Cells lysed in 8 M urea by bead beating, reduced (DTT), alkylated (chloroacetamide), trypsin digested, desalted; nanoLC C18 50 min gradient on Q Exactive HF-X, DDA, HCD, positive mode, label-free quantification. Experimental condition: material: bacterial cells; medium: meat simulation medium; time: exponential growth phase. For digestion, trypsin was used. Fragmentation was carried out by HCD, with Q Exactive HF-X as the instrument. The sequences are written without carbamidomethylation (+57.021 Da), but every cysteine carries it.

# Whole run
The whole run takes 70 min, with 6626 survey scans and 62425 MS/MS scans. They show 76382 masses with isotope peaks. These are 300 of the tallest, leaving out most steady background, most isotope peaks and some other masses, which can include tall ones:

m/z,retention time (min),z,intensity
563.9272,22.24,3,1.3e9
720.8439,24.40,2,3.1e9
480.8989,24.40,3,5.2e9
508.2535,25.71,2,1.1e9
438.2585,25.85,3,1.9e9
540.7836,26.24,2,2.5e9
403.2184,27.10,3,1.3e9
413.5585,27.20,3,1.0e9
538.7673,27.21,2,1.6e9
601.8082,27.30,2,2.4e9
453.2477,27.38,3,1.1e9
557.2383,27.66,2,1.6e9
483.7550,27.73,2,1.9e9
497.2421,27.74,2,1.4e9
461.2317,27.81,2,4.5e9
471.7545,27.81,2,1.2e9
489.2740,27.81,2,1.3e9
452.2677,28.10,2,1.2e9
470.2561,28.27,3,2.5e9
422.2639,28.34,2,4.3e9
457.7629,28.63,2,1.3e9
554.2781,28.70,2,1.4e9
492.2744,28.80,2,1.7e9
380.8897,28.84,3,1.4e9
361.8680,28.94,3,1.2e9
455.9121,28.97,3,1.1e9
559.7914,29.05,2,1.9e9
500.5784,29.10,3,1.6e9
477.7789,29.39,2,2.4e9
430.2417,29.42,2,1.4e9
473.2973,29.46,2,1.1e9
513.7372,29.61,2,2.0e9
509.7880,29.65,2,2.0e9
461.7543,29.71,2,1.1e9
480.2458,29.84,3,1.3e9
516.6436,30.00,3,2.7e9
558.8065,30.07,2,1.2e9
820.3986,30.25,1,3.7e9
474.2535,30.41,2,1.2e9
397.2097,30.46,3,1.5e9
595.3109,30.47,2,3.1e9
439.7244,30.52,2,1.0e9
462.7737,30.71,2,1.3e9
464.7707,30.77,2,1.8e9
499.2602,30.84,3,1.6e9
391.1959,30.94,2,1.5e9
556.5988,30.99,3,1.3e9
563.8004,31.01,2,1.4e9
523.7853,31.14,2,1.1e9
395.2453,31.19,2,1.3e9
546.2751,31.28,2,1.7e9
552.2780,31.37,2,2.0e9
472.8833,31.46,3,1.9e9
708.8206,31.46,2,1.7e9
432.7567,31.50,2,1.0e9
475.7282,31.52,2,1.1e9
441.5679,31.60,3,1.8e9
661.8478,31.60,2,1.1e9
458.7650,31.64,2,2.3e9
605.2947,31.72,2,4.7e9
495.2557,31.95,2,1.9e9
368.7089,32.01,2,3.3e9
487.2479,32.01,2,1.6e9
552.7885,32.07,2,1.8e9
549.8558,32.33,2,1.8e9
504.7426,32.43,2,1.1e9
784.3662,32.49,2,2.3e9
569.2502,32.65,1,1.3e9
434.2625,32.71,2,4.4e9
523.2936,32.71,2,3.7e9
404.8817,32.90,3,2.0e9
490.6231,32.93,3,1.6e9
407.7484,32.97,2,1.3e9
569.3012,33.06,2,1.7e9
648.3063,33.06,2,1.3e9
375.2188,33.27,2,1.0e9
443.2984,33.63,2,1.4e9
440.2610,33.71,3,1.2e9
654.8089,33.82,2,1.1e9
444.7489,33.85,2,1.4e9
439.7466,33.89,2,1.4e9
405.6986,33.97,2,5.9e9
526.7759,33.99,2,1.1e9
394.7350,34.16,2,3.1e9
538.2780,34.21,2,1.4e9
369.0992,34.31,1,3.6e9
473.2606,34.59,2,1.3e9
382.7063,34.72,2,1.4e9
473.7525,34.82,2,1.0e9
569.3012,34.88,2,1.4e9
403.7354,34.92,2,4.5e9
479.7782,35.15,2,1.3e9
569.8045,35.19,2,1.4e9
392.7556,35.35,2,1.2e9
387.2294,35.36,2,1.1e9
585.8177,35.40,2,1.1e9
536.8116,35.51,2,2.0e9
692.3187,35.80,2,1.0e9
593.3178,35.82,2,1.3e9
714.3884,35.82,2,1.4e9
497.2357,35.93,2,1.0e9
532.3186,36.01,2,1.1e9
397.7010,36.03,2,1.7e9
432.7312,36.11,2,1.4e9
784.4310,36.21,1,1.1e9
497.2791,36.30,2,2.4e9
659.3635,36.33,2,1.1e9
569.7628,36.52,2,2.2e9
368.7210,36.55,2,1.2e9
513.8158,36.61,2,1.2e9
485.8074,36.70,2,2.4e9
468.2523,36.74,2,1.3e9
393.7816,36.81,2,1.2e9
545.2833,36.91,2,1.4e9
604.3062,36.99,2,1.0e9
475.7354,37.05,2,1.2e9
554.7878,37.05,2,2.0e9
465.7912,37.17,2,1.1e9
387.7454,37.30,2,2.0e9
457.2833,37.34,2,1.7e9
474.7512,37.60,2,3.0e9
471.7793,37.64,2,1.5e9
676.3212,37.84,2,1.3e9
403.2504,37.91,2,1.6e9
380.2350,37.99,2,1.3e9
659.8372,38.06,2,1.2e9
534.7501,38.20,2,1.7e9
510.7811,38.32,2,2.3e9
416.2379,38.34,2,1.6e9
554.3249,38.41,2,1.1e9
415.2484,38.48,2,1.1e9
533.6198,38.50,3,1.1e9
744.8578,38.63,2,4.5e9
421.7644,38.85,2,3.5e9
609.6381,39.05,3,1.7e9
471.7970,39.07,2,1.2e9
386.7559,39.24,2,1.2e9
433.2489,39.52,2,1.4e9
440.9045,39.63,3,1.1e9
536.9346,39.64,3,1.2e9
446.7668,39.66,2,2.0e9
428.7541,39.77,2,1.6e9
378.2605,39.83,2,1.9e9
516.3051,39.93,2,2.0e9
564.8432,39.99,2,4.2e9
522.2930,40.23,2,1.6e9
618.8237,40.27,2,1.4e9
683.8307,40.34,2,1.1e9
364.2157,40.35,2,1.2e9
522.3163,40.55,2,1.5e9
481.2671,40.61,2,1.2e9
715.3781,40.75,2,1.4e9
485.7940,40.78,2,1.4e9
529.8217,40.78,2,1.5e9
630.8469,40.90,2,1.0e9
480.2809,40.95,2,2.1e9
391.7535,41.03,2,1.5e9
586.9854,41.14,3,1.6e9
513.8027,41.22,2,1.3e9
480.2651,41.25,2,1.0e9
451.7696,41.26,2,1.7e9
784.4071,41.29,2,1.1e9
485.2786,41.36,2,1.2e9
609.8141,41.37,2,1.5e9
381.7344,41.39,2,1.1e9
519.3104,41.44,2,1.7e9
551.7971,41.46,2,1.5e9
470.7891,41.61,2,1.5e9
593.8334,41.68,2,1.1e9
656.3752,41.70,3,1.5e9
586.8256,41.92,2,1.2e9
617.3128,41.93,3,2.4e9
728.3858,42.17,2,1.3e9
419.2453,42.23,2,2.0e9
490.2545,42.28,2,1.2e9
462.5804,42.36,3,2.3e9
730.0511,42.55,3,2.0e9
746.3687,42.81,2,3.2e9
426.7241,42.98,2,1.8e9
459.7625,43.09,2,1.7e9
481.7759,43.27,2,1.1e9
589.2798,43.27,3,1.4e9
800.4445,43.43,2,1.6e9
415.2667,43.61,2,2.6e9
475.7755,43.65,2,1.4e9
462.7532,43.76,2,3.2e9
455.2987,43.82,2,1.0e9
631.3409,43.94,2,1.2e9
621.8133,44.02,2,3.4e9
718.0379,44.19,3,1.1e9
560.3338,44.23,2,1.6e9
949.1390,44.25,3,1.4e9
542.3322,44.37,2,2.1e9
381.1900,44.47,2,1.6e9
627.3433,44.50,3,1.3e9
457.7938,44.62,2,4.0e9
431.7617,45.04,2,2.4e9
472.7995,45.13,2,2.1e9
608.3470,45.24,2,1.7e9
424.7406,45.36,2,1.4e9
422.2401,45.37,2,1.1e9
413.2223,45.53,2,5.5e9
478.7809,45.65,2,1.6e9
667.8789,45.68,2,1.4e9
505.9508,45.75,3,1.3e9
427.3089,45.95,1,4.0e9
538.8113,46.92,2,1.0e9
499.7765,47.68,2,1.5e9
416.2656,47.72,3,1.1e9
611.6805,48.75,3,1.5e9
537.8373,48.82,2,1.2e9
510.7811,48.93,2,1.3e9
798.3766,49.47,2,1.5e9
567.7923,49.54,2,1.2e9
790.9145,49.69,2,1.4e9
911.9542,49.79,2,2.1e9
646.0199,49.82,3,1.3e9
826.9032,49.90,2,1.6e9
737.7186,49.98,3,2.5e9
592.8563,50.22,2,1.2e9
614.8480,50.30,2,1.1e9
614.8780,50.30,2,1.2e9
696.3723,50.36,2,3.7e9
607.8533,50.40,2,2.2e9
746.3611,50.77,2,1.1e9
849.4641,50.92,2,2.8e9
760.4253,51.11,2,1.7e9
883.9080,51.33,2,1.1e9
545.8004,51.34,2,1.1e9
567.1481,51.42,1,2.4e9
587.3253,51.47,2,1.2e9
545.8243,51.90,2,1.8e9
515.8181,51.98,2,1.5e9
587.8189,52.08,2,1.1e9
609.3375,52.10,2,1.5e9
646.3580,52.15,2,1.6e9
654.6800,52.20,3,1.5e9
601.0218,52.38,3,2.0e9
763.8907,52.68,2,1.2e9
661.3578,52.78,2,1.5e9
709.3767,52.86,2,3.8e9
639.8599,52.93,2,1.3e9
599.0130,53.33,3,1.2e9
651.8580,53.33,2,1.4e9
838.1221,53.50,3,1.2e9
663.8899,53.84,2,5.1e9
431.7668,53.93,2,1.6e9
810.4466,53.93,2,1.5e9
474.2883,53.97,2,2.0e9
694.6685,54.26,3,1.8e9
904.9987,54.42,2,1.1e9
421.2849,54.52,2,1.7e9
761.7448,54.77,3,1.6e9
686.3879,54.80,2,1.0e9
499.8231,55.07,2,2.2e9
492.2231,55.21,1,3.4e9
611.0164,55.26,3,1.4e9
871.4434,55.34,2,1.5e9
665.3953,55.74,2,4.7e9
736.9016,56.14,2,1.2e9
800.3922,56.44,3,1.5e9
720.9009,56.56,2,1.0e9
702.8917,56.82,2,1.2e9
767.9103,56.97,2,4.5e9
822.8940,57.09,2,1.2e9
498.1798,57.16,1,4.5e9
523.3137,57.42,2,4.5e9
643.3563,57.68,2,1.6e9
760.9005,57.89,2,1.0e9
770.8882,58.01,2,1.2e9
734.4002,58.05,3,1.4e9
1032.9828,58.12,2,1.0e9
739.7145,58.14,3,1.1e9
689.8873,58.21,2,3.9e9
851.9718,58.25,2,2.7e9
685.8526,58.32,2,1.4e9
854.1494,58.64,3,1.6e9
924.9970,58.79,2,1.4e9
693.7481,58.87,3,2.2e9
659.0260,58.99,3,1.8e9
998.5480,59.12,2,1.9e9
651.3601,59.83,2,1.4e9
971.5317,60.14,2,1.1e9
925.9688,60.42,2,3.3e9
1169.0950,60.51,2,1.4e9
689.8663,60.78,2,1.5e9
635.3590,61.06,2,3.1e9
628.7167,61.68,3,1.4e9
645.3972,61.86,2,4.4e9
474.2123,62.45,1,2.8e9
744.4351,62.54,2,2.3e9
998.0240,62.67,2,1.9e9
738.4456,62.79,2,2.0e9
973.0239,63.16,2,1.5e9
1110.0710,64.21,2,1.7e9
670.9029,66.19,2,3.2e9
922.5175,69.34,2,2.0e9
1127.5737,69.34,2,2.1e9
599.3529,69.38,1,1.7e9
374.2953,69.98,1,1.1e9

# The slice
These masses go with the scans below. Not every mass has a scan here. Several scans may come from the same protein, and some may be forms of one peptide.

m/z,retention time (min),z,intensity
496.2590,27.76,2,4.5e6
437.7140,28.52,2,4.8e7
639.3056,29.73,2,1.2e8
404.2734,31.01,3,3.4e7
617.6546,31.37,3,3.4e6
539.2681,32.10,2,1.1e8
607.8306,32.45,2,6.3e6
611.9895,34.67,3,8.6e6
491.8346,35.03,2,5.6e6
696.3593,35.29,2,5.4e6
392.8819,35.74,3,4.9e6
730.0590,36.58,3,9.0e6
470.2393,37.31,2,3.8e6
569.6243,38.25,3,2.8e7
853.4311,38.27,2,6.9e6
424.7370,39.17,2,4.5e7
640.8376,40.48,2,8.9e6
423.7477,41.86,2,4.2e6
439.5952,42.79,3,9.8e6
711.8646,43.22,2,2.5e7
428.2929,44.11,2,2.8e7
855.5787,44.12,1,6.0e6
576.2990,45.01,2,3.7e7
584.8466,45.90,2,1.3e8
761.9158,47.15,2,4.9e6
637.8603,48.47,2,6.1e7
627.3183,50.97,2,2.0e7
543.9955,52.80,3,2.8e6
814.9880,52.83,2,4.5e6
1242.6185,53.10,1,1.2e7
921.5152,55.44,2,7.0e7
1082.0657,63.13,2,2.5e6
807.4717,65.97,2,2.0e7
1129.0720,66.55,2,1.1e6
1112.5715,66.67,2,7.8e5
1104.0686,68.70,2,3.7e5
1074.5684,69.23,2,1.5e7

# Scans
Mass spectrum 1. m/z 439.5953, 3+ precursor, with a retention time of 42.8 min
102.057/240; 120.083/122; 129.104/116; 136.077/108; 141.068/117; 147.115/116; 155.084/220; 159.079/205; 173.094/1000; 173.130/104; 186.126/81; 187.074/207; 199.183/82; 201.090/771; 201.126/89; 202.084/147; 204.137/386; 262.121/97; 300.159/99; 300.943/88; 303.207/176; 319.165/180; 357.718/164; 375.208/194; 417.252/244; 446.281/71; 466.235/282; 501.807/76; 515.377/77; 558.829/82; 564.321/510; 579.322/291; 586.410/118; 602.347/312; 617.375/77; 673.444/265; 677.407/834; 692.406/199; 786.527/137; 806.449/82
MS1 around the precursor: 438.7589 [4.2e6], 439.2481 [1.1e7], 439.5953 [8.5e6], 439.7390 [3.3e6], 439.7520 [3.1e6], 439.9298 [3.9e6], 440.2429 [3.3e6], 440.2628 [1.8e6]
Fragment ions: 102.057 -> imm(E), 129.104 -> y1-H2O, 147.115 -> y1, 173.130 -> a2, 201.126 -> b2, 501.807 -> y9^2, 515.377 -> y4, 558.829 -> y10^2, 586.410 -> y5, 602.347 -> y11^2, 673.444 -> y6, 786.527 -> y7
Interpretation: ISNSELSAVLRK [0.80]; alternatively LSNSELSAVLRK [0.05]
These differ only by I and L, which have the same mass.
Source protein: DUF1456 family protein (RAK27_14875, A0AAW9K6V1)

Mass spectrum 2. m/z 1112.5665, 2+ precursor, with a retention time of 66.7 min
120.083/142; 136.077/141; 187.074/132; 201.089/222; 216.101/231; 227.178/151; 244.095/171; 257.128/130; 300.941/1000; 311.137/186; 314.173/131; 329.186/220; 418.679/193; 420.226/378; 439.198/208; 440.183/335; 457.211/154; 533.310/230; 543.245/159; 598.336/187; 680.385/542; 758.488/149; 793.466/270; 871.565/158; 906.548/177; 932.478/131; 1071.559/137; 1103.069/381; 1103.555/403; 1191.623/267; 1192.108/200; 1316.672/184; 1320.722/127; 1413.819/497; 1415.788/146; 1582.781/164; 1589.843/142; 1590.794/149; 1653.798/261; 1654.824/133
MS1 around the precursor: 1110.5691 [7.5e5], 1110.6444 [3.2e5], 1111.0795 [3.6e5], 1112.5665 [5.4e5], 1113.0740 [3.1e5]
Fragment ions: 120.083 -> imm(F), 257.128 -> b2, 311.137 -> b3-NH3, 314.173 -> AEI internal, 420.226 -> y4, 439.198 -> b4-H2O, 440.183 -> b4-NH3, 457.211 -> b4, 533.310 -> y5, 680.385 -> y6, 793.466 -> y7, 906.548 -> y8, 1103.069 -> p-H2O^2, 1103.555 -> p-NH3^2, 1320.722 -> y12, 1582.781 -> y14, 1589.843 -> y15-CH4SO
Interpretation: QQAEIAM(ox)DEADVIIFITSGR selected as M+1 [0.99]
Source protein: GTPase Der (der, A0AAW9K6Y2)

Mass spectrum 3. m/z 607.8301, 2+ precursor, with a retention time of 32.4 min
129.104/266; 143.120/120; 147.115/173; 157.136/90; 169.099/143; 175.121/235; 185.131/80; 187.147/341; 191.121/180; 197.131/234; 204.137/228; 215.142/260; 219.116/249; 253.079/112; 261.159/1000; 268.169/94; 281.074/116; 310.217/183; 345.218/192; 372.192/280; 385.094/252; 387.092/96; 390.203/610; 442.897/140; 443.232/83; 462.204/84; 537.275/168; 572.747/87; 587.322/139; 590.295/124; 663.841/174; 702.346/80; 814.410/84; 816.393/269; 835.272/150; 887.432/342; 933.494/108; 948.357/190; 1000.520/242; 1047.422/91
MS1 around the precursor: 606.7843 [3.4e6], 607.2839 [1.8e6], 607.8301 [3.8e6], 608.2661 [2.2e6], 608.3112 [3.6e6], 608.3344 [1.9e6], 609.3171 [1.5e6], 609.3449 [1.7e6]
Fragment ions: 129.104 -> y1-H2O, 147.115 -> y1, 187.147 -> a2, 197.131 -> b2-H2O, 215.142 -> b2, 310.217 -> b3-H2O, 345.218 -> y3, 587.322 -> y6, 702.346 -> y7, 816.393 -> y8, 887.432 -> y9, 1000.520 -> y10
Interpretation: ITLANDGNAPTK [0.99]
Source protein: WxL domain-containing protein (RAK27_13230, A0AAW9JS57)

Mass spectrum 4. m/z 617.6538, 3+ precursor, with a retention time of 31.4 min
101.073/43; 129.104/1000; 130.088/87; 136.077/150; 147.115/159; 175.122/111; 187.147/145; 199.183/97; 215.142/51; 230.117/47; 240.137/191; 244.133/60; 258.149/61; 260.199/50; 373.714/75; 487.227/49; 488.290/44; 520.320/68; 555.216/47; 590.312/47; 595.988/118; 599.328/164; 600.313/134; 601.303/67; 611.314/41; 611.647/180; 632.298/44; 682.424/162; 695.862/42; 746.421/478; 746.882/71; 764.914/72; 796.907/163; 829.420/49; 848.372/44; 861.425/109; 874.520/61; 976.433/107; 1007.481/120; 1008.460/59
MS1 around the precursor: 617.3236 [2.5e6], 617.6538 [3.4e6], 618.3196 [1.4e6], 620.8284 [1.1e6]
Fragment ions: 101.073 -> imm(Q), 129.104 -> y1-H2O, 130.088 -> y1-NH3, 147.115 -> y1, 230.117 -> TQ internal, 240.137 -> b2-H2O, 258.149 -> b2, 260.199 -> y2, 373.714 -> y6^2, 487.227 -> PELM(ox) internal, 520.320 -> y4, 595.988 -> p-CH4SO^3, 600.313 -> PELM(ox)I internal, 601.303 -> b11^2, 611.314 -> p-H2O^3, 611.647 -> p-NH3^3, 632.298 -> b6, 682.424 -> y6-CH4SO, 695.862 -> y12^2, 746.421 -> y6, 796.907 -> y14^2, 848.372 -> b8, 861.425 -> y15^2, 874.520 -> y7, 976.433 -> b9
Interpretation: KETTGDDTQKPELM(ox)IK selected as M+1 [0.99]
Source protein: DUF1456 family protein (RAK27_14875, A0AAW9K6V1)

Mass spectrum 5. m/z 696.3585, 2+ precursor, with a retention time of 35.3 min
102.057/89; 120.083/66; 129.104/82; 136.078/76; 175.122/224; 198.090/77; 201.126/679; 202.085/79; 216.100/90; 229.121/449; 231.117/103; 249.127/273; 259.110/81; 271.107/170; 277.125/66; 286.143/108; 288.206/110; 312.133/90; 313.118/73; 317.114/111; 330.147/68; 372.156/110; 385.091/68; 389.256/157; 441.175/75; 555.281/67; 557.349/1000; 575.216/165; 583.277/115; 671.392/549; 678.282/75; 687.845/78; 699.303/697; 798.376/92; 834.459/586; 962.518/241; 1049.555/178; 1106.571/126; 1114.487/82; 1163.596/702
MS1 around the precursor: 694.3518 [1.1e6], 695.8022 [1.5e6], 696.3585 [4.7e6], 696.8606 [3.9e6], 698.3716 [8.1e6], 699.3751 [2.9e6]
Fragment ions: 102.057 -> imm(E), 136.078 -> imm(Y), 175.122 -> y1, 198.090 -> SQ-H2O internal, 201.126 -> a2, 202.085 -> GGS internal, 216.100 -> SQ internal, 229.121 -> b2, 286.143 -> b3, 288.206 -> y2, 330.147 -> GGSQ internal, 389.256 -> y3, 557.349 -> y5, 671.392 -> y6, 687.845 -> p-NH3^2, 834.459 -> y7, 962.518 -> y8, 1049.555 -> y9, 1106.571 -> y10, 1163.596 -> y11
Interpretation: VEGGSQYNPATIR [0.99]
Source protein: WxL domain-containing protein (RAK27_13230, A0AAW9JS57)

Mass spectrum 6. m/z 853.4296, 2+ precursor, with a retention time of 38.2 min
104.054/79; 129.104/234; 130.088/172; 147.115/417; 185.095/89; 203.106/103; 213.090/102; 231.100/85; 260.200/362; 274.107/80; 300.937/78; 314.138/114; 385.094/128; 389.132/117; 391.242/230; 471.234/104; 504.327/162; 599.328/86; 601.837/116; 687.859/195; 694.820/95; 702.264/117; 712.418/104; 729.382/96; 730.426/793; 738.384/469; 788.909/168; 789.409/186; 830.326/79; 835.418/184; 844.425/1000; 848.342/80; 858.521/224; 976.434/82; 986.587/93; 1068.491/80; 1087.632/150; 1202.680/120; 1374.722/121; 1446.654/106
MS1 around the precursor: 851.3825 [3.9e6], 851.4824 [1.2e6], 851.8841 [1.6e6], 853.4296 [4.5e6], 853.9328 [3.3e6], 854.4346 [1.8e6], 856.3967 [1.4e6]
Fragment ions: 104.054 -> imm(M), 129.104 -> y1-H2O, 130.088 -> y1-NH3, 147.115 -> y1, 203.106 -> a2, 213.090 -> b2-H2O, 231.100 -> b2, 260.200 -> y2, 274.107 -> TGD internal, 314.138 -> b3-H2O, 389.132 -> TGDD internal, 391.242 -> y3, 471.234 -> PELM internal, 504.327 -> y4, 601.837 -> y10^2, 687.859 -> y12^2, 702.264 -> b7-H2O, 712.418 -> y6-H2O, 729.382 -> y13-H2O^2, 730.426 -> y6, 738.384 -> y13^2, 788.909 -> y14^2, 789.409 -> y14^2 iso1, 830.326 -> b8-H2O, 844.425 -> p-H2O^2, 848.342 -> b8, 858.521 -> y7, 976.434 -> b9, 986.587 -> y8, 1087.632 -> y9, 1374.722 -> y12, 1446.654 -> b13
Interpretation: ETTGDDTQKPELMIK [0.99]
Source protein: DUF1456 family protein (RAK27_14875, A0AAW9K6V1)

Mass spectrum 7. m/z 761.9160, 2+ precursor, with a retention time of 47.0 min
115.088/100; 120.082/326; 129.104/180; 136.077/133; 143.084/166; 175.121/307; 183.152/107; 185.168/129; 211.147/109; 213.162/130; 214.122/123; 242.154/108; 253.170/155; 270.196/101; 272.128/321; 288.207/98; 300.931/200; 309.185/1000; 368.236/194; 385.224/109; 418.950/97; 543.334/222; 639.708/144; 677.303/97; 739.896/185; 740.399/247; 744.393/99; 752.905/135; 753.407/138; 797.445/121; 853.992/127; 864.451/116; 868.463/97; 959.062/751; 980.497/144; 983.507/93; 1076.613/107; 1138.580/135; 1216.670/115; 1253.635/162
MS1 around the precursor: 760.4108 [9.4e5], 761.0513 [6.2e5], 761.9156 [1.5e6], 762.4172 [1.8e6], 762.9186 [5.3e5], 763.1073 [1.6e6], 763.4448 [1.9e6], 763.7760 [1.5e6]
Fragment ions: 120.082 -> imm(F), 175.121 -> y1, 253.170 -> b2-NH3, 270.196 -> b2, 288.207 -> y2, 368.236 -> y3-NH3, 385.224 -> b3, 543.334 -> y5, 752.905 -> p-H2O^2, 753.407 -> p-NH3^2, 980.497 -> b8, 1253.635 -> y11
Interpretation: IRDAFTFEGTPIR [0.90]
Source protein: GTPase Der (der, A0AAW9K6Y2)

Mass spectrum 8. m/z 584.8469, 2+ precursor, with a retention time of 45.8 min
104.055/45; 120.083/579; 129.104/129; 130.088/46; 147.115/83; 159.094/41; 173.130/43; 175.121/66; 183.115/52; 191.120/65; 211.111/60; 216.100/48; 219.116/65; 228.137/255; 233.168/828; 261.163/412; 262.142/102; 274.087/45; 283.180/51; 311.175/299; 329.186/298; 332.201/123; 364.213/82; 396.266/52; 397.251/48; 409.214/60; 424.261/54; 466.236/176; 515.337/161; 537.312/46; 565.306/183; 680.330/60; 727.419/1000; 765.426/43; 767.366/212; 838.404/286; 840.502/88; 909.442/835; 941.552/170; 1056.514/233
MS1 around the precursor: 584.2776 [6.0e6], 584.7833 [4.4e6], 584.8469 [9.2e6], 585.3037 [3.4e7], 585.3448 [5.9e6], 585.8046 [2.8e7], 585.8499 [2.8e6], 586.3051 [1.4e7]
Fragment ions: 175.121 -> y1, 211.111 -> b2-NH3, 228.137 -> b2, 311.175 -> b3-H2O, 329.186 -> b3, 364.213 -> y6^2, 424.261 -> b4-H2O, 515.337 -> y4, 727.419 -> y6, 840.502 -> y7, 941.552 -> y8
Interpretation: LNTLPDVIQR [0.99]
Source protein: GTPase Der (der, A0AAW9K6Y2)
Apparently also in the isolation window: IFAASDVGFDK (2+), giving 147.115 -> y1, 261.163 -> b2, 262.142 -> y2, 332.201 -> b3, 409.214 -> y3, 466.236 -> y4, 565.306 -> y5, 680.330 -> y6, 767.366 -> y7, 838.404 -> y8, 909.442 -> y9, 1056.514 -> y10

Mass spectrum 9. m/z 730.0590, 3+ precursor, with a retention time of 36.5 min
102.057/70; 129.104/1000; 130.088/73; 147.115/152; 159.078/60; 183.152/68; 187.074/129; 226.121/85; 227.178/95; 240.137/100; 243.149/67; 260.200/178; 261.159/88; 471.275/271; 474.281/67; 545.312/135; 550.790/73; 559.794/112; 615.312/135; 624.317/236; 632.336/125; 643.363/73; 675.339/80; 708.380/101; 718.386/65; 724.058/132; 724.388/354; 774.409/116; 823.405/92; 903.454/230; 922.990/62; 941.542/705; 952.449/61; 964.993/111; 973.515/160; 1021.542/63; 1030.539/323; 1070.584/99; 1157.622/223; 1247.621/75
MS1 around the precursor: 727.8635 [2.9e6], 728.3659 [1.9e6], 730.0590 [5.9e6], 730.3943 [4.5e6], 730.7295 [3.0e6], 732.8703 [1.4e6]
Fragment ions: 102.057 -> imm(E), 129.104 -> y1-H2O, 130.088 -> y1-NH3, 147.115 -> y1, 226.121 -> b2-NH3, 243.149 -> b2, 260.200 -> y2, 471.275 -> y8^2, 550.790 -> b10-H2O^2, 559.794 -> b10^2, 615.312 -> b11-H2O^2, 624.317 -> b11^2, 632.336 -> y5, 643.363 -> y11^2, 675.339 -> b6, 724.058 -> p-H2O^3, 724.388 -> p-NH3^3, 774.409 -> b7, 903.454 -> b8, 922.990 -> y16^2, 941.542 -> y8, 964.993 -> b17^2, 973.515 -> y17^2, 1030.539 -> y18^2, 1070.584 -> y9, 1157.622 -> y10, 1247.621 -> b11
Interpretation: KNTTTEVEKSEPIVNEELK [0.99]
Source protein: DUF1456 family protein (RAK27_14875, A0AAW9K6V1)

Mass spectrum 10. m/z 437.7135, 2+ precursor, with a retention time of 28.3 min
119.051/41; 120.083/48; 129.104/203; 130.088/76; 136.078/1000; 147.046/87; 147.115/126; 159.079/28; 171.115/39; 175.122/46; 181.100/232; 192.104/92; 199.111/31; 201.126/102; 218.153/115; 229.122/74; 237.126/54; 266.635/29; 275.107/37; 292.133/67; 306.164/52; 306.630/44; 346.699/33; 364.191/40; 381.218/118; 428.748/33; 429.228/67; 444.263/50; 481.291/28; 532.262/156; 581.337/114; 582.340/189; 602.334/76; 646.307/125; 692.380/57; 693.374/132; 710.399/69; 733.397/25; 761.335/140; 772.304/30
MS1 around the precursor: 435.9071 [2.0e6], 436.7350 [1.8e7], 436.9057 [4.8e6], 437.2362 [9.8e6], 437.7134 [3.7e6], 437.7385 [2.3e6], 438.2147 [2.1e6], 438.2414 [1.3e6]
Fragment ions: 175.122 -> y1, 201.126 -> a2, 229.122 -> b2, 266.635 -> y4^2, 306.164 -> y2, 532.262 -> y4, 646.307 -> y5, 761.335 -> y6
Interpretation: IDNPEMR [0.99]
Source protein: GTPase Der (der, A0AAW9K6Y2)

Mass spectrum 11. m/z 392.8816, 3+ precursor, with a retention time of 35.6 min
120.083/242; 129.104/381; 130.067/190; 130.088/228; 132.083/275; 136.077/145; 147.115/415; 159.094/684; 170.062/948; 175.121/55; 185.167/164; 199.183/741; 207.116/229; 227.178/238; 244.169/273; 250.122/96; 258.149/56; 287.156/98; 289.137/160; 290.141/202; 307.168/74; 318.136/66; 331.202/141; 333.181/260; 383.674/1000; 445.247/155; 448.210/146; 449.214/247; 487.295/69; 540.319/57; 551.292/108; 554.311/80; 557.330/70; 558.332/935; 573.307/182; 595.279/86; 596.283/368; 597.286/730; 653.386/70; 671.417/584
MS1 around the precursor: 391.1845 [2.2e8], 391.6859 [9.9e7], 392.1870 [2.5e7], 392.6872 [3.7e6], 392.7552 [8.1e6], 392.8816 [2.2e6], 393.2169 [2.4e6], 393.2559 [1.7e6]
Fragment ions: 120.083 -> imm(F), 130.088 -> y1-NH3, 136.077 -> imm(Y), 147.115 -> y1, 554.311 -> y5, 653.386 -> y6
Interpretation: VNYFVHGVNK [0.90]
Source protein: WxL domain-containing protein (RAK27_13230, A0AAW9JS57)

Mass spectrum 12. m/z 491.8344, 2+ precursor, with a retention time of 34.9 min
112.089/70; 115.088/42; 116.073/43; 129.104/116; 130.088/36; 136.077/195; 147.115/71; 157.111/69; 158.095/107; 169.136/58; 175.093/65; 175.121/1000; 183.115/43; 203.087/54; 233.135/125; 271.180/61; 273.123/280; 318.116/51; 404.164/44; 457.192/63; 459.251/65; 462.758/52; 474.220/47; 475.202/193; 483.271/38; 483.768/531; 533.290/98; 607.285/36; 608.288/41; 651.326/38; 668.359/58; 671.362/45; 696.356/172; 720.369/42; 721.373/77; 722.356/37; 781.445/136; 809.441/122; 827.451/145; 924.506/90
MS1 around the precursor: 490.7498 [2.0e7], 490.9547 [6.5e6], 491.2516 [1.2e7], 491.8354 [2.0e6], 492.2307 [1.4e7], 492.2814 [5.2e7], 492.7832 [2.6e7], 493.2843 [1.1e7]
Fragment ions: no ion series assigned
Interpretation: no peptide assigned

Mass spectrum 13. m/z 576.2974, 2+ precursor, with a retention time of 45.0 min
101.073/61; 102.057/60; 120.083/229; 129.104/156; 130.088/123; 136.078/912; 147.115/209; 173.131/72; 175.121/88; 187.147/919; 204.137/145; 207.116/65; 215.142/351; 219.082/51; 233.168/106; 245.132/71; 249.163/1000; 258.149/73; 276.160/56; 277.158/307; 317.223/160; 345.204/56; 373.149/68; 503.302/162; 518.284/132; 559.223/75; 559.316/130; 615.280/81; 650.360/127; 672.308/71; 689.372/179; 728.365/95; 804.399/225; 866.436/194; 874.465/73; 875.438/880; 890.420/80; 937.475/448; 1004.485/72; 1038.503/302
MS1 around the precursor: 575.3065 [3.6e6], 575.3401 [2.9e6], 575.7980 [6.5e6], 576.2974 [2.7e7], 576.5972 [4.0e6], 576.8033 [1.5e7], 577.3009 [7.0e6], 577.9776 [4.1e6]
Fragment ions: 102.057 -> imm(E), 129.104 -> y1-H2O, 130.088 -> y1-NH3, 136.078 -> imm(Y), 147.115 -> y1, 204.137 -> y2, 249.163 -> a2, 277.158 -> b2, 317.223 -> y3, 503.302 -> y4, 689.372 -> y6, 804.399 -> y7, 875.438 -> y8, 1038.503 -> y9
Interpretation: IYADGEWLGK [0.99]
Source protein: GTPase Der (der, A0AAW9K6Y2)

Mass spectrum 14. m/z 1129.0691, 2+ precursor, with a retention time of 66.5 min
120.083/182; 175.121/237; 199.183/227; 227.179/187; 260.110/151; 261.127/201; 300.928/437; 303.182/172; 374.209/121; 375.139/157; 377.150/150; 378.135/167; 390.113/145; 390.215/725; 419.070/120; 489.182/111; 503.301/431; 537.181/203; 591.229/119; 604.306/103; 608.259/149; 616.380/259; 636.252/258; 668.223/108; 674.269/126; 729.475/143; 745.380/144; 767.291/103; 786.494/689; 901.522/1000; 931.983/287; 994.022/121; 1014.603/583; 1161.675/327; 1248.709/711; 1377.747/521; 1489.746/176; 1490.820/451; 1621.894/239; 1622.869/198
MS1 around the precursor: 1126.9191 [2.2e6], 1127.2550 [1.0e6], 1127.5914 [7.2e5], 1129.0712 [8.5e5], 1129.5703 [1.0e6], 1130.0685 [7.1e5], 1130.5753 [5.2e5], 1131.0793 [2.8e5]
Fragment ions: 120.083 -> imm(F), 175.121 -> y1, 199.183 -> LI-CO internal, 227.179 -> LI internal, 260.110 -> b2, 303.182 -> y2, 375.139 -> b3, 377.150 -> DNF internal, 390.113 -> CDN internal, 390.215 -> y3, 489.182 -> b4, 503.301 -> y4, 537.181 -> CDNF internal, 608.259 -> a5, 616.380 -> y5, 636.252 -> b5, 729.475 -> y6, 767.291 -> b6, 786.494 -> y7, 901.522 -> y8, 1014.603 -> y9, 1161.675 -> y10, 1248.709 -> y11, 1377.747 -> y12, 1621.894 -> y14
Interpretation: VCDNFMLESFLN(deam)GLIISQR [0.99]
Source protein: DUF1456 family protein (RAK27_14875, A0AAW9K6V1)

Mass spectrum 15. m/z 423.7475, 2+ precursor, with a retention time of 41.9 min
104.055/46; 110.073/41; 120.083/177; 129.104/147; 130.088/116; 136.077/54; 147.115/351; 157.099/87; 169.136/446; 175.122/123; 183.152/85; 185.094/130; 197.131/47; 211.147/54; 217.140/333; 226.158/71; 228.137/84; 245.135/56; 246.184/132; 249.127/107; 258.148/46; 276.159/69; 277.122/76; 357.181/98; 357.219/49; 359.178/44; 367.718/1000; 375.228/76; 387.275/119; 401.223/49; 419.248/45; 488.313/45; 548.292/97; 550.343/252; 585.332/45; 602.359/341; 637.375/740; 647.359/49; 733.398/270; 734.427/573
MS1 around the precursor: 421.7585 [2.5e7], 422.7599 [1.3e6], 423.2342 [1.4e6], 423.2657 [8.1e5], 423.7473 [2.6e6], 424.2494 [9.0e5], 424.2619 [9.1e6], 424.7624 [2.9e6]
Fragment ions: 104.055 -> imm(M), 129.104 -> y1-H2O, 130.088 -> y1-NH3, 147.115 -> y1, 217.140 -> a2, 245.135 -> b2, 246.184 -> y2, 357.181 -> NIE internal, 357.219 -> y3-H2O, 359.178 -> b3, 375.228 -> y3, 488.313 -> y4, 585.332 -> y5-NH3, 602.359 -> y5, 733.398 -> y6
Interpretation: LMNIEVK [0.99]
Source protein: Hemolysin family protein (RAK27_07495, A0AAW9K556)
Apparently also in the isolation window: IPSYVLR (2+), giving 175.122 -> y1, 211.147 -> b2, 387.275 -> y3, 550.343 -> y4, 637.375 -> y5, 734.427 -> y6

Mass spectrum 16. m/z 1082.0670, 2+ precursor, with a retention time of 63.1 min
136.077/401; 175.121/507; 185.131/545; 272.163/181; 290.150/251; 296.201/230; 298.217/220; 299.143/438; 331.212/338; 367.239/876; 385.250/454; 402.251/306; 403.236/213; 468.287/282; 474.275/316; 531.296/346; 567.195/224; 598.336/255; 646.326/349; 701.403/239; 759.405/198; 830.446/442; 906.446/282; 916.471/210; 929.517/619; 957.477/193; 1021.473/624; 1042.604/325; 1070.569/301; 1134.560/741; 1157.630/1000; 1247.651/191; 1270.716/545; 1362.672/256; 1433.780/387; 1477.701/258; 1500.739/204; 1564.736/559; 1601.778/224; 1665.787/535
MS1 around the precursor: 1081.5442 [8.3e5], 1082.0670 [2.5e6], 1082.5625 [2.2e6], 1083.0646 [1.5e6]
Fragment ions: 175.121 -> y1, 185.131 -> b2, 272.163 -> ALS internal, 298.217 -> b3, 331.212 -> y3, 367.239 -> b4-H2O, 385.250 -> b4, 402.251 -> y4, 531.296 -> y5, 646.326 -> y6, 759.405 -> y7, 906.446 -> y8, 916.471 -> b9, 957.477 -> y9-CH4SO, 1021.473 -> y9, 1070.569 -> y10-CH4SO, 1134.560 -> y10, 1247.651 -> y11, 1362.672 -> y12, 1477.701 -> y13, 1500.739 -> y14-CH4SO, 1564.736 -> y14, 1601.778 -> y15-CH4SO, 1665.787 -> y15
Interpretation: IALSLTSDDILDM(ox)LDEAGVR [0.90]
Source protein: DUF1456 family protein (RAK27_14875, A0AAW9K6V1)
Apparently also in the isolation window: YYGGCEYIDIVENLAIDR (2+), giving 290.150 -> y2, 403.236 -> y3, 474.275 -> y4, 701.403 -> y6, 830.446 -> y7, 929.517 -> y8, 1042.604 -> y9, 1157.630 -> y10, 1270.716 -> y11, 1433.780 -> y12

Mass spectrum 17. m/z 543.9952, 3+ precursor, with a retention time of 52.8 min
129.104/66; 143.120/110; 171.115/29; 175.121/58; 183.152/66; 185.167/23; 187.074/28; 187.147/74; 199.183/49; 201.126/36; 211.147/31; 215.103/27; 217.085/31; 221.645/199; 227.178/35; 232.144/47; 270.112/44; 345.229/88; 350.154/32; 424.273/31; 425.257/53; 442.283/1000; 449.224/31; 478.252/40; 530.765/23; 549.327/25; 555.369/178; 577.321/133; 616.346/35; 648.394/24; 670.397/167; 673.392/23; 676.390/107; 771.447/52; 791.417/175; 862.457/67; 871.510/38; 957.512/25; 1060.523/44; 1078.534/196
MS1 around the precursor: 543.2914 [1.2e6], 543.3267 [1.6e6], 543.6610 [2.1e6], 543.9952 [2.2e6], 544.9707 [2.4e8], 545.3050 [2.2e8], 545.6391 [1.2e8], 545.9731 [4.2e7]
Fragment ions: 143.120 -> a2, 171.115 -> b2, 616.346 -> y10^2
Interpretation: GIIIVVNKWDTLEK selected as M+2 [0.35]
Source protein: GTPase Der (der, A0AAW9K6Y2), if the peptide is right

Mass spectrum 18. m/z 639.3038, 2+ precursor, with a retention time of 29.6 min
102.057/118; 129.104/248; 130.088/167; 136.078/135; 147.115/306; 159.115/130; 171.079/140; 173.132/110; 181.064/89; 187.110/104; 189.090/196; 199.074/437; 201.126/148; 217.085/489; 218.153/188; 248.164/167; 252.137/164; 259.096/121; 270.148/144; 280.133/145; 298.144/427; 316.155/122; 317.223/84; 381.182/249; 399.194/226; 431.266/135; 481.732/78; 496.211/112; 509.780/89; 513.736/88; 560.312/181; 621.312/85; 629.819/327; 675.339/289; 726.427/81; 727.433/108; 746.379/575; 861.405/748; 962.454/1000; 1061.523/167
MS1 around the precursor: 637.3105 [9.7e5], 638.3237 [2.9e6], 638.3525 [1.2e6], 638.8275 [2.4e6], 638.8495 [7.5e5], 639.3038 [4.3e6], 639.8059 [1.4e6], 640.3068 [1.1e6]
Fragment ions: 102.057 -> a1, 129.104 -> y1-H2O, 130.088 -> y1-NH3, 147.115 -> y1, 159.115 -> SV-CO internal, 187.110 -> SV internal, 189.090 -> a2, 199.074 -> b2-H2O, 201.126 -> y2-NH3, 217.085 -> b2, 218.153 -> y2, 298.144 -> b3-H2O, 316.155 -> b3, 317.223 -> y3, 399.194 -> b4-H2O, 431.266 -> y4, 481.732 -> y9^2, 560.312 -> y5, 675.339 -> y6, 746.379 -> y7, 861.405 -> y8, 962.454 -> y9, 1061.523 -> y10
Interpretation: ESVTDADENVAK [0.99]
Source protein: GTPase Der (der, A0AAW9K6Y2)

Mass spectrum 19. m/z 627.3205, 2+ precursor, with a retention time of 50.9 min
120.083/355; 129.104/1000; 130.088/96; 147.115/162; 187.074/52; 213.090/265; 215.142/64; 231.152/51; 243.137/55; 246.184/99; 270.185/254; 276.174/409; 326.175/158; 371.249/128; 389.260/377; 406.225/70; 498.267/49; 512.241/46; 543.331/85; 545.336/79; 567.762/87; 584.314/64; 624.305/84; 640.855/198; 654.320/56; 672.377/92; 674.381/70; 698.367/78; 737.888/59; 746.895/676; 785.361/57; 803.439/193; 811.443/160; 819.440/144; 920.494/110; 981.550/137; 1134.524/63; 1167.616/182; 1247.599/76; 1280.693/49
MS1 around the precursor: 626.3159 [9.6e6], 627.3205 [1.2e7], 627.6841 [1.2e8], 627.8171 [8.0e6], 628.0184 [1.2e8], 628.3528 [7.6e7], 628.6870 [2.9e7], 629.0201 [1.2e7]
Fragment ions: 120.083 -> imm(F), 187.074 -> b2, 543.331 -> y5, 672.377 -> y6, 819.440 -> y7, 920.494 -> y8
Interpretation: DAFTFEGTPIR [0.90]
Source protein: GTPase Der (der, A0AAW9K6Y2)
Apparently also in the isolation window: FKLPDIGEGIHEGEIVK (3+), giving 147.115 -> y1, 246.184 -> y2, 276.174 -> b2, 389.260 -> b3, 545.336 -> y5, 674.381 -> y6, 811.443 -> y7, 981.550 -> y9, 1167.616 -> y11, 1280.693 -> y12

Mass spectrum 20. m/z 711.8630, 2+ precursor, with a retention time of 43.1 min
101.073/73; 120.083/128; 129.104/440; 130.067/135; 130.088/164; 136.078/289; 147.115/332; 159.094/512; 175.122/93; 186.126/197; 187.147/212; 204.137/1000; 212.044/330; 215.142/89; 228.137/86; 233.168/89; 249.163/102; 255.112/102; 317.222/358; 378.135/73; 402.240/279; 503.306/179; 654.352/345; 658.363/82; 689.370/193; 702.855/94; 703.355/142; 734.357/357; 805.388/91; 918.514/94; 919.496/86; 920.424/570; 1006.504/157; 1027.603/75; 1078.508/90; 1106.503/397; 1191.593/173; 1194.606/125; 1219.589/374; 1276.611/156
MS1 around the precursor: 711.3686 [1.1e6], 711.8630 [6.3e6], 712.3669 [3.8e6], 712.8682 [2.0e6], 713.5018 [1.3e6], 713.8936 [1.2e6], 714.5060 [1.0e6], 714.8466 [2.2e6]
Relative to scan 13, the neutral mass is about 271.13 Da heavier. Recurring here: that scan's y1, y2, y3, y4 and y6.
Fragment ions: 129.104 -> y1-H2O, 130.088 -> y1-NH3, 136.078 -> imm(Y), 147.115 -> y1, 159.094 -> imm(W), 186.126 -> y2-H2O, 204.137 -> y2, 255.112 -> b2-NH3, 317.222 -> y3, 503.306 -> y4, 654.352 -> y11^2, 689.370 -> y6, 702.855 -> p-H2O^2, 703.355 -> p-NH3^2, 734.357 -> b6, 920.424 -> b8, 1078.508 -> a9, 1106.503 -> b9, 1191.593 -> a10, 1219.589 -> b10, 1276.611 -> b11
Interpretation: DRIYADGEWLGK [0.99]
Source protein: GTPase Der (der, A0AAW9K6Y2)

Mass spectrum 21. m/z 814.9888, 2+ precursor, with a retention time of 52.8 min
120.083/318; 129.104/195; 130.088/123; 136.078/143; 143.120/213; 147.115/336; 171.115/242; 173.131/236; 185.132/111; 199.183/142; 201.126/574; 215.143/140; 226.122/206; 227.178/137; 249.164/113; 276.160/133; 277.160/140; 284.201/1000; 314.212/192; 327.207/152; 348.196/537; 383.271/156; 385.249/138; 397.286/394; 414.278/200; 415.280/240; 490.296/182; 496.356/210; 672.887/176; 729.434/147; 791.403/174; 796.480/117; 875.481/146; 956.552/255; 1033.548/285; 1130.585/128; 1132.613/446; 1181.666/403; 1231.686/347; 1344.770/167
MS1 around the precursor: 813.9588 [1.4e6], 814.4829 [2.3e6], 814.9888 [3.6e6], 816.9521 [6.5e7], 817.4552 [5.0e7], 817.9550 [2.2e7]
Fragment ions: 129.104 -> y1-H2O, 130.088 -> y1-NH3, 143.120 -> a2, 147.115 -> y1, 171.115 -> b2, 199.183 -> II-CO internal, 215.143 -> TL internal, 227.178 -> II internal, 276.160 -> y2, 284.201 -> b3, 397.286 -> b4, 490.296 -> y4, 496.356 -> b5, 672.887 -> y11^2, 729.434 -> y12^2, 791.403 -> y6, 1033.548 -> y8, 1132.613 -> y9, 1231.686 -> y10, 1344.770 -> y11
Interpretation: GIIIVVNKWDTLEK selected as M+1 [0.99]
Source protein: GTPase Der (der, A0AAW9K6Y2)

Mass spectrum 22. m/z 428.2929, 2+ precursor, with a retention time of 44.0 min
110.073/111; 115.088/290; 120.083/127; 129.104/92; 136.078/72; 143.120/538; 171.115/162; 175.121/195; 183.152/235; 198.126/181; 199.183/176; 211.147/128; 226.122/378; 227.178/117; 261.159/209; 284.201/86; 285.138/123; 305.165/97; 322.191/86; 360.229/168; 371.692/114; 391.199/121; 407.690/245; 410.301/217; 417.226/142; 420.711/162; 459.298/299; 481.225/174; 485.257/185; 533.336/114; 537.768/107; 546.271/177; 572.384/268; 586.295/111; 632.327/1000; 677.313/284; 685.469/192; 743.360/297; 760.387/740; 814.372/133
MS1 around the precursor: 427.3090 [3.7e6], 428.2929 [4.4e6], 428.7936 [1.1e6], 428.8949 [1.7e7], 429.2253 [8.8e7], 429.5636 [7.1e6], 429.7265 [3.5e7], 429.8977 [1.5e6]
Fragment ions: 129.104 -> y1-H2O, 143.120 -> a2, 171.115 -> b2, 261.159 -> y2, 284.201 -> b3, 360.229 -> y3, 459.298 -> y4, 572.384 -> y5, 685.469 -> y6
Interpretation: GIIIVVNK [0.99]
Source protein: GTPase Der (der, A0AAW9K6Y2)
Apparently also in the isolation window: IPIFHMEAGNR (3+), giving 175.121 -> y1, 211.147 -> b2, 417.226 -> y4, 546.271 -> y5, 677.313 -> y6, 814.372 -> y7

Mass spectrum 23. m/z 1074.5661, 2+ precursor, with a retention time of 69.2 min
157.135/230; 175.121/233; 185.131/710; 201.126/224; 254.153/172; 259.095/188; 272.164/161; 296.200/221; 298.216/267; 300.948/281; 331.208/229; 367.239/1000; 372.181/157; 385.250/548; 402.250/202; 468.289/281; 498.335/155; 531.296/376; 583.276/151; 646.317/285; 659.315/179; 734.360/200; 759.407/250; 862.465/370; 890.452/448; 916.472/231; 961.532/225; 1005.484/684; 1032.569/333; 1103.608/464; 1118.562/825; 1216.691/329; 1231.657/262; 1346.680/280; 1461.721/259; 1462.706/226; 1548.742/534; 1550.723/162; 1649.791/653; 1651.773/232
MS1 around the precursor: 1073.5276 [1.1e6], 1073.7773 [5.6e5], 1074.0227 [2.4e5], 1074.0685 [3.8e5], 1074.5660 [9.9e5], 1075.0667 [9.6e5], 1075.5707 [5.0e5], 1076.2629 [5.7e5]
Fragment ions: 157.135 -> a2, 175.121 -> y1, 185.131 -> b2, 201.126 -> LS internal, 254.153 -> ALS-H2O internal, 272.164 -> ALS internal, 298.216 -> b3, 367.239 -> b4-H2O, 385.250 -> b4, 402.250 -> y4, 498.335 -> b5, 531.296 -> y5, 759.407 -> y7, 890.452 -> y8, 916.472 -> b9, 1005.484 -> y9, 1118.562 -> y10, 1231.657 -> y11, 1346.680 -> y12, 1461.721 -> y13, 1548.742 -> y14, 1649.791 -> y15
Interpretation: IALSLTSDDILDMLDEAGVR selected as M+1 [0.99]
Source protein: DUF1456 family protein (RAK27_14875, A0AAW9K6V1)

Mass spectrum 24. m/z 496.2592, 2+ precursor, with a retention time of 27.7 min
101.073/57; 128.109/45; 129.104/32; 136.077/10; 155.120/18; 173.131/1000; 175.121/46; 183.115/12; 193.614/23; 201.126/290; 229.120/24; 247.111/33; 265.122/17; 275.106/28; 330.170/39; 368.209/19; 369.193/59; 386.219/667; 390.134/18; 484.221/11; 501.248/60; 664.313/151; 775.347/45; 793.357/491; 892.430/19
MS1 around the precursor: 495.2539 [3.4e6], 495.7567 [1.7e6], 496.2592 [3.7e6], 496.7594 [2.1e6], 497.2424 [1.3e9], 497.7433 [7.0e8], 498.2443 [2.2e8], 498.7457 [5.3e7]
Fragment ions: 173.131 -> a2, 183.115 -> b2-H2O, 201.126 -> b2, 330.170 -> y6-NH3^2, 892.430 -> y8
Interpretation: VTDETGLEK [0.90]
Source protein: WxL domain-containing protein (RAK27_13230, A0AAW9JS57)

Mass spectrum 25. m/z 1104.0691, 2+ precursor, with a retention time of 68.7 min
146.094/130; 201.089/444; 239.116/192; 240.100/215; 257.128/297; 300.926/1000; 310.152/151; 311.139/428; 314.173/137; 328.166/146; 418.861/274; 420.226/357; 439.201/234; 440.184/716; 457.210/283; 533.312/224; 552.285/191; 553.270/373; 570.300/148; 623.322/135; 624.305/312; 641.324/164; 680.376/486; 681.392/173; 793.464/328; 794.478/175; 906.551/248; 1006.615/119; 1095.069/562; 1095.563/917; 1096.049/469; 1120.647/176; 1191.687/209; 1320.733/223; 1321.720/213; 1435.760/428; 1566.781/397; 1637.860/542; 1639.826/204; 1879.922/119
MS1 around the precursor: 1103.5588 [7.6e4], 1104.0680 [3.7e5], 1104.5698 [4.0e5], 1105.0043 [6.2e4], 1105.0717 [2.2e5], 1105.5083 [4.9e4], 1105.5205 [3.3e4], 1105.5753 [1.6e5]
Fragment ions: 201.089 -> AE internal, 239.116 -> b2-H2O, 240.100 -> b2-NH3, 257.128 -> b2, 310.152 -> b3-H2O, 311.139 -> b3-NH3, 314.173 -> AEI internal, 328.166 -> b3, 420.226 -> y4, 439.201 -> b4-H2O, 440.184 -> b4-NH3, 457.210 -> b4, 533.312 -> y5, 552.285 -> b5-H2O, 553.270 -> b5-NH3, 570.300 -> b5, 623.322 -> b6-H2O, 624.305 -> b6-NH3, 680.376 -> y6, 793.464 -> y7, 906.551 -> y8, 1095.069 -> p-H2O^2, 1095.563 -> p-NH3^2, 1120.647 -> y10, 1191.687 -> y11, 1320.733 -> y12, 1435.760 -> y13
Interpretation: QQAEIAMDEADVIIFITSGR [0.99]
Source protein: GTPase Der (der, A0AAW9K6Y2)

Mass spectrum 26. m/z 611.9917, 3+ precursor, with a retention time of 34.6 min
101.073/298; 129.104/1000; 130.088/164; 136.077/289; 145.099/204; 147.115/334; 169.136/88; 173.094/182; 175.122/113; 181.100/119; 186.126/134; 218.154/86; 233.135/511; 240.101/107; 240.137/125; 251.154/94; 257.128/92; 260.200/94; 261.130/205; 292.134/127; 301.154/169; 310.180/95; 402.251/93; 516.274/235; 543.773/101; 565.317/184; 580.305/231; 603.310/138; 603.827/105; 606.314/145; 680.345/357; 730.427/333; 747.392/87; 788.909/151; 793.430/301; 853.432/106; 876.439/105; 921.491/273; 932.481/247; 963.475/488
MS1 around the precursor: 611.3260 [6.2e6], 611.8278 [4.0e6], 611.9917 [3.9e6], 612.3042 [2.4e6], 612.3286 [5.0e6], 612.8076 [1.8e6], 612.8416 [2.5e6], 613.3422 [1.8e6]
Relative to scan 6, the neutral mass is about 128.11 Da heavier. Shared peaks include scan 6's y1, y2, y6 and y14^2.
Fragment ions: 101.073 -> imm(Q), 129.104 -> y1-H2O, 130.088 -> y1-NH3, 147.115 -> y1, 240.137 -> b2-H2O, 260.200 -> y2, 606.314 -> p-NH3^3, 730.427 -> y6, 788.909 -> y14^2, 853.432 -> y15^2
Interpretation: KETTGDDTQKPELMIK [0.90]
Source protein: DUF1456 family protein (RAK27_14875, A0AAW9K6V1)

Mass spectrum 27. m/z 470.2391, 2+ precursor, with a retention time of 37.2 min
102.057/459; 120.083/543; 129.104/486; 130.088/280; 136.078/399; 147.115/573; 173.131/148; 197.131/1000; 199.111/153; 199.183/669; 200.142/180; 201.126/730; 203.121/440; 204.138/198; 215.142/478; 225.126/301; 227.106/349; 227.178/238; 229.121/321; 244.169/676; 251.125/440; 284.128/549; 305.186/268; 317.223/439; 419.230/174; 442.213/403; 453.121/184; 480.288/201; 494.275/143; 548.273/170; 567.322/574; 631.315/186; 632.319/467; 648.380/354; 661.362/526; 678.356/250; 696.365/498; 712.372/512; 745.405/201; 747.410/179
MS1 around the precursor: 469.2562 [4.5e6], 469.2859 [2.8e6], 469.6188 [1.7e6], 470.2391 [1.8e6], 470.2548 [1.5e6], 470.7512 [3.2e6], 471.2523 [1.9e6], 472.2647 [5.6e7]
Fragment ions: 120.083 -> imm(F), 130.088 -> y1-NH3, 147.115 -> y1, 251.125 -> a2, 419.230 -> y4, 548.273 -> y5, 661.362 -> y6
Interpretation: FMLESGQK [0.80]
Source protein: Hemolysin family protein (RAK27_07495, A0AAW9K556), if the peptide is right

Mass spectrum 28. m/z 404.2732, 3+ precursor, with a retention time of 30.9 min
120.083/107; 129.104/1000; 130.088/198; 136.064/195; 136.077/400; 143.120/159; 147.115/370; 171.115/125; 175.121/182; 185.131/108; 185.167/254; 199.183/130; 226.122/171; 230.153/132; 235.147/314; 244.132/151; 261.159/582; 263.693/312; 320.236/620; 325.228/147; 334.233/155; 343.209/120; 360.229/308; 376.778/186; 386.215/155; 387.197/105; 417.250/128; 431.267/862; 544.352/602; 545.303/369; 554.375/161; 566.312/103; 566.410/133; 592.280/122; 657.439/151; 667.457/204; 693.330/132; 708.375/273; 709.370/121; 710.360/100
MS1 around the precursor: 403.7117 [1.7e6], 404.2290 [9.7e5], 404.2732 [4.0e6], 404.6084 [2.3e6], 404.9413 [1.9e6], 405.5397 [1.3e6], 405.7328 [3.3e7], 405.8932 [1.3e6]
Fragment ions: 129.104 -> y1-H2O, 130.088 -> y1-NH3, 147.115 -> y1, 171.115 -> b3-NH3^2, 185.131 -> LA internal, 230.153 -> b2, 244.132 -> y2-NH3, 261.159 -> y2, 325.228 -> b6-H2O^2, 334.233 -> b6^2, 360.229 -> y3, 431.267 -> y4, 544.352 -> y5, 554.375 -> b5, 657.439 -> y6, 667.457 -> b6
Interpretation: TKKPVLLAVNK [0.99]
Source protein: GTPase Der (der, A0AAW9K6Y2)

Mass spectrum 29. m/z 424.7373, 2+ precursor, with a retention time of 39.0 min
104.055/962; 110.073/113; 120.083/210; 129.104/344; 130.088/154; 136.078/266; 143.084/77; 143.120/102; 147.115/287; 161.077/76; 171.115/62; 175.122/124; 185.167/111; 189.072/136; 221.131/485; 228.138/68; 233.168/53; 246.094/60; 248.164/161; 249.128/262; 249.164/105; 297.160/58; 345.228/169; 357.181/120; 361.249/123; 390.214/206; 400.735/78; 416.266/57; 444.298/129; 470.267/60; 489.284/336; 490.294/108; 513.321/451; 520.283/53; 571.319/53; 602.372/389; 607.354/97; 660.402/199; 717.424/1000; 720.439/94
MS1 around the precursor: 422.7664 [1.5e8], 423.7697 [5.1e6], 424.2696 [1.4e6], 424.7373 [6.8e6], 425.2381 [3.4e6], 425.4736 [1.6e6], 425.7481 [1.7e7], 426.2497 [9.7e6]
Fragment ions: 104.055 -> imm(M), 129.104 -> y1-H2O, 130.088 -> y1-NH3, 143.120 -> GI-CO internal, 147.115 -> y1, 161.077 -> a2, 171.115 -> GI internal, 189.072 -> b2, 228.138 -> GGI internal, 246.094 -> b3, 248.164 -> y2, 357.181 -> GGIE internal, 361.249 -> y3, 490.294 -> y4, 660.402 -> y6, 717.424 -> y7
Interpretation: MGGIELTK [0.99]
Source protein: DUF1456 family protein (RAK27_14875, A0AAW9K6V1)

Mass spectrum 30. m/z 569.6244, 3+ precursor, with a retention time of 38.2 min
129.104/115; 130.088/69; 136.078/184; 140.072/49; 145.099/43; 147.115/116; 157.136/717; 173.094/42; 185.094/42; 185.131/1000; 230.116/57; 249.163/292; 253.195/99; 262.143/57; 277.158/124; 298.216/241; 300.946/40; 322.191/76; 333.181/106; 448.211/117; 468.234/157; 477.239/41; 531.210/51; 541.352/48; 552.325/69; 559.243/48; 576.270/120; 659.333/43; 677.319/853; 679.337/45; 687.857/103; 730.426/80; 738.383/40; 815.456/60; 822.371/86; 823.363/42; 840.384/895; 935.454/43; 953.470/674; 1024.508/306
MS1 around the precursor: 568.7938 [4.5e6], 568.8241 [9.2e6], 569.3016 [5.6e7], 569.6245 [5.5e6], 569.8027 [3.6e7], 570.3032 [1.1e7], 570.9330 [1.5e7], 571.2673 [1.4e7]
Fragment ions: 129.104 -> y1-H2O, 130.088 -> y1-NH3, 147.115 -> y1, 687.857 -> y12^2, 730.426 -> y6, 738.383 -> y13^2
Interpretation: ETTGDDTQKPELMIK selected as M+1 [0.90]
Source protein: DUF1456 family protein (RAK27_14875, A0AAW9K6V1)

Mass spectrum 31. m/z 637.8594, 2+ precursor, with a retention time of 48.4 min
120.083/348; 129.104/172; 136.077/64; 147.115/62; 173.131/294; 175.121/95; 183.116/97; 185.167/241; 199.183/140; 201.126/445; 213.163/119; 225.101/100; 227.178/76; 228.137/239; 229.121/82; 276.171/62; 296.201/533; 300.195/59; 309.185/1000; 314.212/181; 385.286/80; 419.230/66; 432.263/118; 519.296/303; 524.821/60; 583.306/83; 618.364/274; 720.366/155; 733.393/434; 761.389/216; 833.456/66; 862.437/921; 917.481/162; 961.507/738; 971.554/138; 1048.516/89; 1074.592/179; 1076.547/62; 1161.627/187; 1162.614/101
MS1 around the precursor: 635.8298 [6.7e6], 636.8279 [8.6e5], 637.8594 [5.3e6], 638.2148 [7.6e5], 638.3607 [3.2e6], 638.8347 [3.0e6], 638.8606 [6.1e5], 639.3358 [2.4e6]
Fragment ions: 173.131 -> a2, 175.121 -> y1, 183.116 -> b2-H2O, 185.167 -> IV-CO internal, 201.126 -> b2, 213.163 -> IV internal, 229.121 -> VE internal, 276.171 -> y2, 296.201 -> b3-H2O, 300.195 -> SIV internal, 314.212 -> b3, 432.263 -> y4, 519.296 -> y5, 618.364 -> y6, 733.393 -> y7, 862.437 -> y8, 961.507 -> y9, 1074.592 -> y10, 1161.627 -> y11
Interpretation: ISIVEDVSGVTR [0.99]
Source protein: GTPase Der (der, A0AAW9K6Y2)
Apparently also in the isolation window: SLNELHFFNR (2+), giving 583.306 -> y4, 720.366 -> y5, 833.456 -> y6, 1076.547 -> y8

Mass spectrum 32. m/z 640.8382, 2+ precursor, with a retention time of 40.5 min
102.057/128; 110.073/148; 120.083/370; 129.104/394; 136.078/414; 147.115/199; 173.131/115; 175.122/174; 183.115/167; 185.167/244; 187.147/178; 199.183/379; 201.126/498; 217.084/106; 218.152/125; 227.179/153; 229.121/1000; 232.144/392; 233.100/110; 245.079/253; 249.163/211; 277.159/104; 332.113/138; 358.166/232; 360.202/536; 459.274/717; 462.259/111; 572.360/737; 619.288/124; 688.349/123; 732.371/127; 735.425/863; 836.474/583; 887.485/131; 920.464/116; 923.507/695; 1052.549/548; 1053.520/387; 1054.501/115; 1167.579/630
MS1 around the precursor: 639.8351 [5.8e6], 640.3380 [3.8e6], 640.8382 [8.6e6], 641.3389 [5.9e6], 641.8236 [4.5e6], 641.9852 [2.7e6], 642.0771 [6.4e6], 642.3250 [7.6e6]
Fragment ions: 102.057 -> imm(E), 136.078 -> imm(Y), 175.122 -> y1, 201.126 -> a2, 217.084 -> ES internal, 229.121 -> b2, 232.144 -> y2, 245.079 -> DE internal, 249.163 -> YL-CO internal, 277.159 -> YL internal, 332.113 -> DES internal, 358.166 -> b3, 360.202 -> y3, 459.274 -> y4, 462.259 -> y8^2, 572.360 -> y5, 735.425 -> y6, 836.474 -> y7, 923.507 -> y8, 1052.549 -> y9, 1167.579 -> y10
Interpretation: IDESTYLVQGR [0.99]
Source protein: Hemolysin family protein (RAK27_07495, A0AAW9K556)

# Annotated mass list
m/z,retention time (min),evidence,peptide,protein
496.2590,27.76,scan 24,VTDETGLEK,WxL domain-containing protein (A0AAW9JS57)
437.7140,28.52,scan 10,IDNPEMR,der
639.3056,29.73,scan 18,ESVTDADENVAK,der
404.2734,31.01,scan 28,TKKPVLLAVNK,der
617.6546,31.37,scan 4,KETTGDDTQKPELM(ox)IK selected as M+1,DUF1456 family protein (A0AAW9K6V1)
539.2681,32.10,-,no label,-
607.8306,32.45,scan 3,ITLANDGNAPTK,WxL domain-containing protein (A0AAW9JS57)
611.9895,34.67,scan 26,KETTGDDTQKPELMIK,DUF1456 family protein (A0AAW9K6V1)
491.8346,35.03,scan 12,no label,-
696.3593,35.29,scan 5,VEGGSQYNPATIR,WxL domain-containing protein (A0AAW9JS57)
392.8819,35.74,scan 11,VNYFVHGVNK,WxL domain-containing protein (A0AAW9JS57)
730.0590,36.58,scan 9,KNTTTEVEKSEPIVNEELK,DUF1456 family protein (A0AAW9K6V1)
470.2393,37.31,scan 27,FMLESGQK (uncertain),"Hemolysin family protein (A0AAW9K556), if the peptide is right"
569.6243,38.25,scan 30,ETTGDDTQKPELMIK selected as M+1,DUF1456 family protein (A0AAW9K6V1)
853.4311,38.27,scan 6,ETTGDDTQKPELMIK,DUF1456 family protein (A0AAW9K6V1)
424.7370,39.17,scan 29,MGGIELTK,DUF1456 family protein (A0AAW9K6V1)
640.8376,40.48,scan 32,IDESTYLVQGR,Hemolysin family protein (A0AAW9K556)
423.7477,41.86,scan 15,LMNIEVK,Hemolysin family protein (A0AAW9K556)
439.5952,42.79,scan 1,ISNSELSAVLRK (I or L uncertain),DUF1456 family protein (A0AAW9K6V1)
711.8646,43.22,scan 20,DRIYADGEWLGK,der
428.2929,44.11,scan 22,GIIIVVNK,der
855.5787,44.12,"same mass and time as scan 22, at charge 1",GIIIVVNK,der
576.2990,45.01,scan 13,IYADGEWLGK,der
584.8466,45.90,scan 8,LNTLPDVIQR,der
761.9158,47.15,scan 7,IRDAFTFEGTPIR,der
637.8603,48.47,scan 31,ISIVEDVSGVTR,der
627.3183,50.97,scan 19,DAFTFEGTPIR,der
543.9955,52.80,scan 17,GIIIVVNKWDTLEK selected as M+2 (only a guess),"der, if the peptide is right"
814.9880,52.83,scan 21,GIIIVVNKWDTLEK selected as M+1,der
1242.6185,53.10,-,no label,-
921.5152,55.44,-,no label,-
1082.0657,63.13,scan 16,IALSLTSDDILDM(ox)LDEAGVR,DUF1456 family protein (A0AAW9K6V1)
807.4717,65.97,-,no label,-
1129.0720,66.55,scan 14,VCDNFMLESFLN(deam)GLIISQR,DUF1456 family protein (A0AAW9K6V1)
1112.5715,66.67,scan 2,QQAEIAM(ox)DEADVIIFITSGR selected as M+1,der
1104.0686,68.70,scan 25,QQAEIAMDEADVIIFITSGR,der
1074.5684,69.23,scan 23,IALSLTSDDILDMLDEAGVR selected as M+1,DUF1456 family protein (A0AAW9K6V1)

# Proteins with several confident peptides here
- Scans 1, 4, 6, 9, 14, 16, 23, 26, 29 and 30: 7 peptides of DUF1456 family protein (RAK27_14875, A0AAW9K6V1). These scans cover residues 27-34, 46-83, 86-101 and 116-147 of its 174 residues.
- Scans 2, 7, 8, 10, 13, 18, 19, 20, 21, 22, 25, 28 and 31: 12 peptides of GTPase Der (der, A0AAW9K6Y2). These scans cover residues 28-51, 74-105, 110-127, 289-302, 337-346 and 418-430 of its 437 residues. Scan 17 may belong here too.
- Scans 3, 5, 11 and 24: 4 peptides of WxL domain-containing protein (RAK27_13230, A0AAW9JS57). These scans cover residues 110-121, 138-146, 260-269 and 336-348 of its 1043 residues.
- Scans 15 and 32: 2 peptides of Hemolysin family protein (RAK27_07495, A0AAW9K556). These scans cover residues 357-367 and 426-432 of its 436 residues. Scan 27 may belong here too.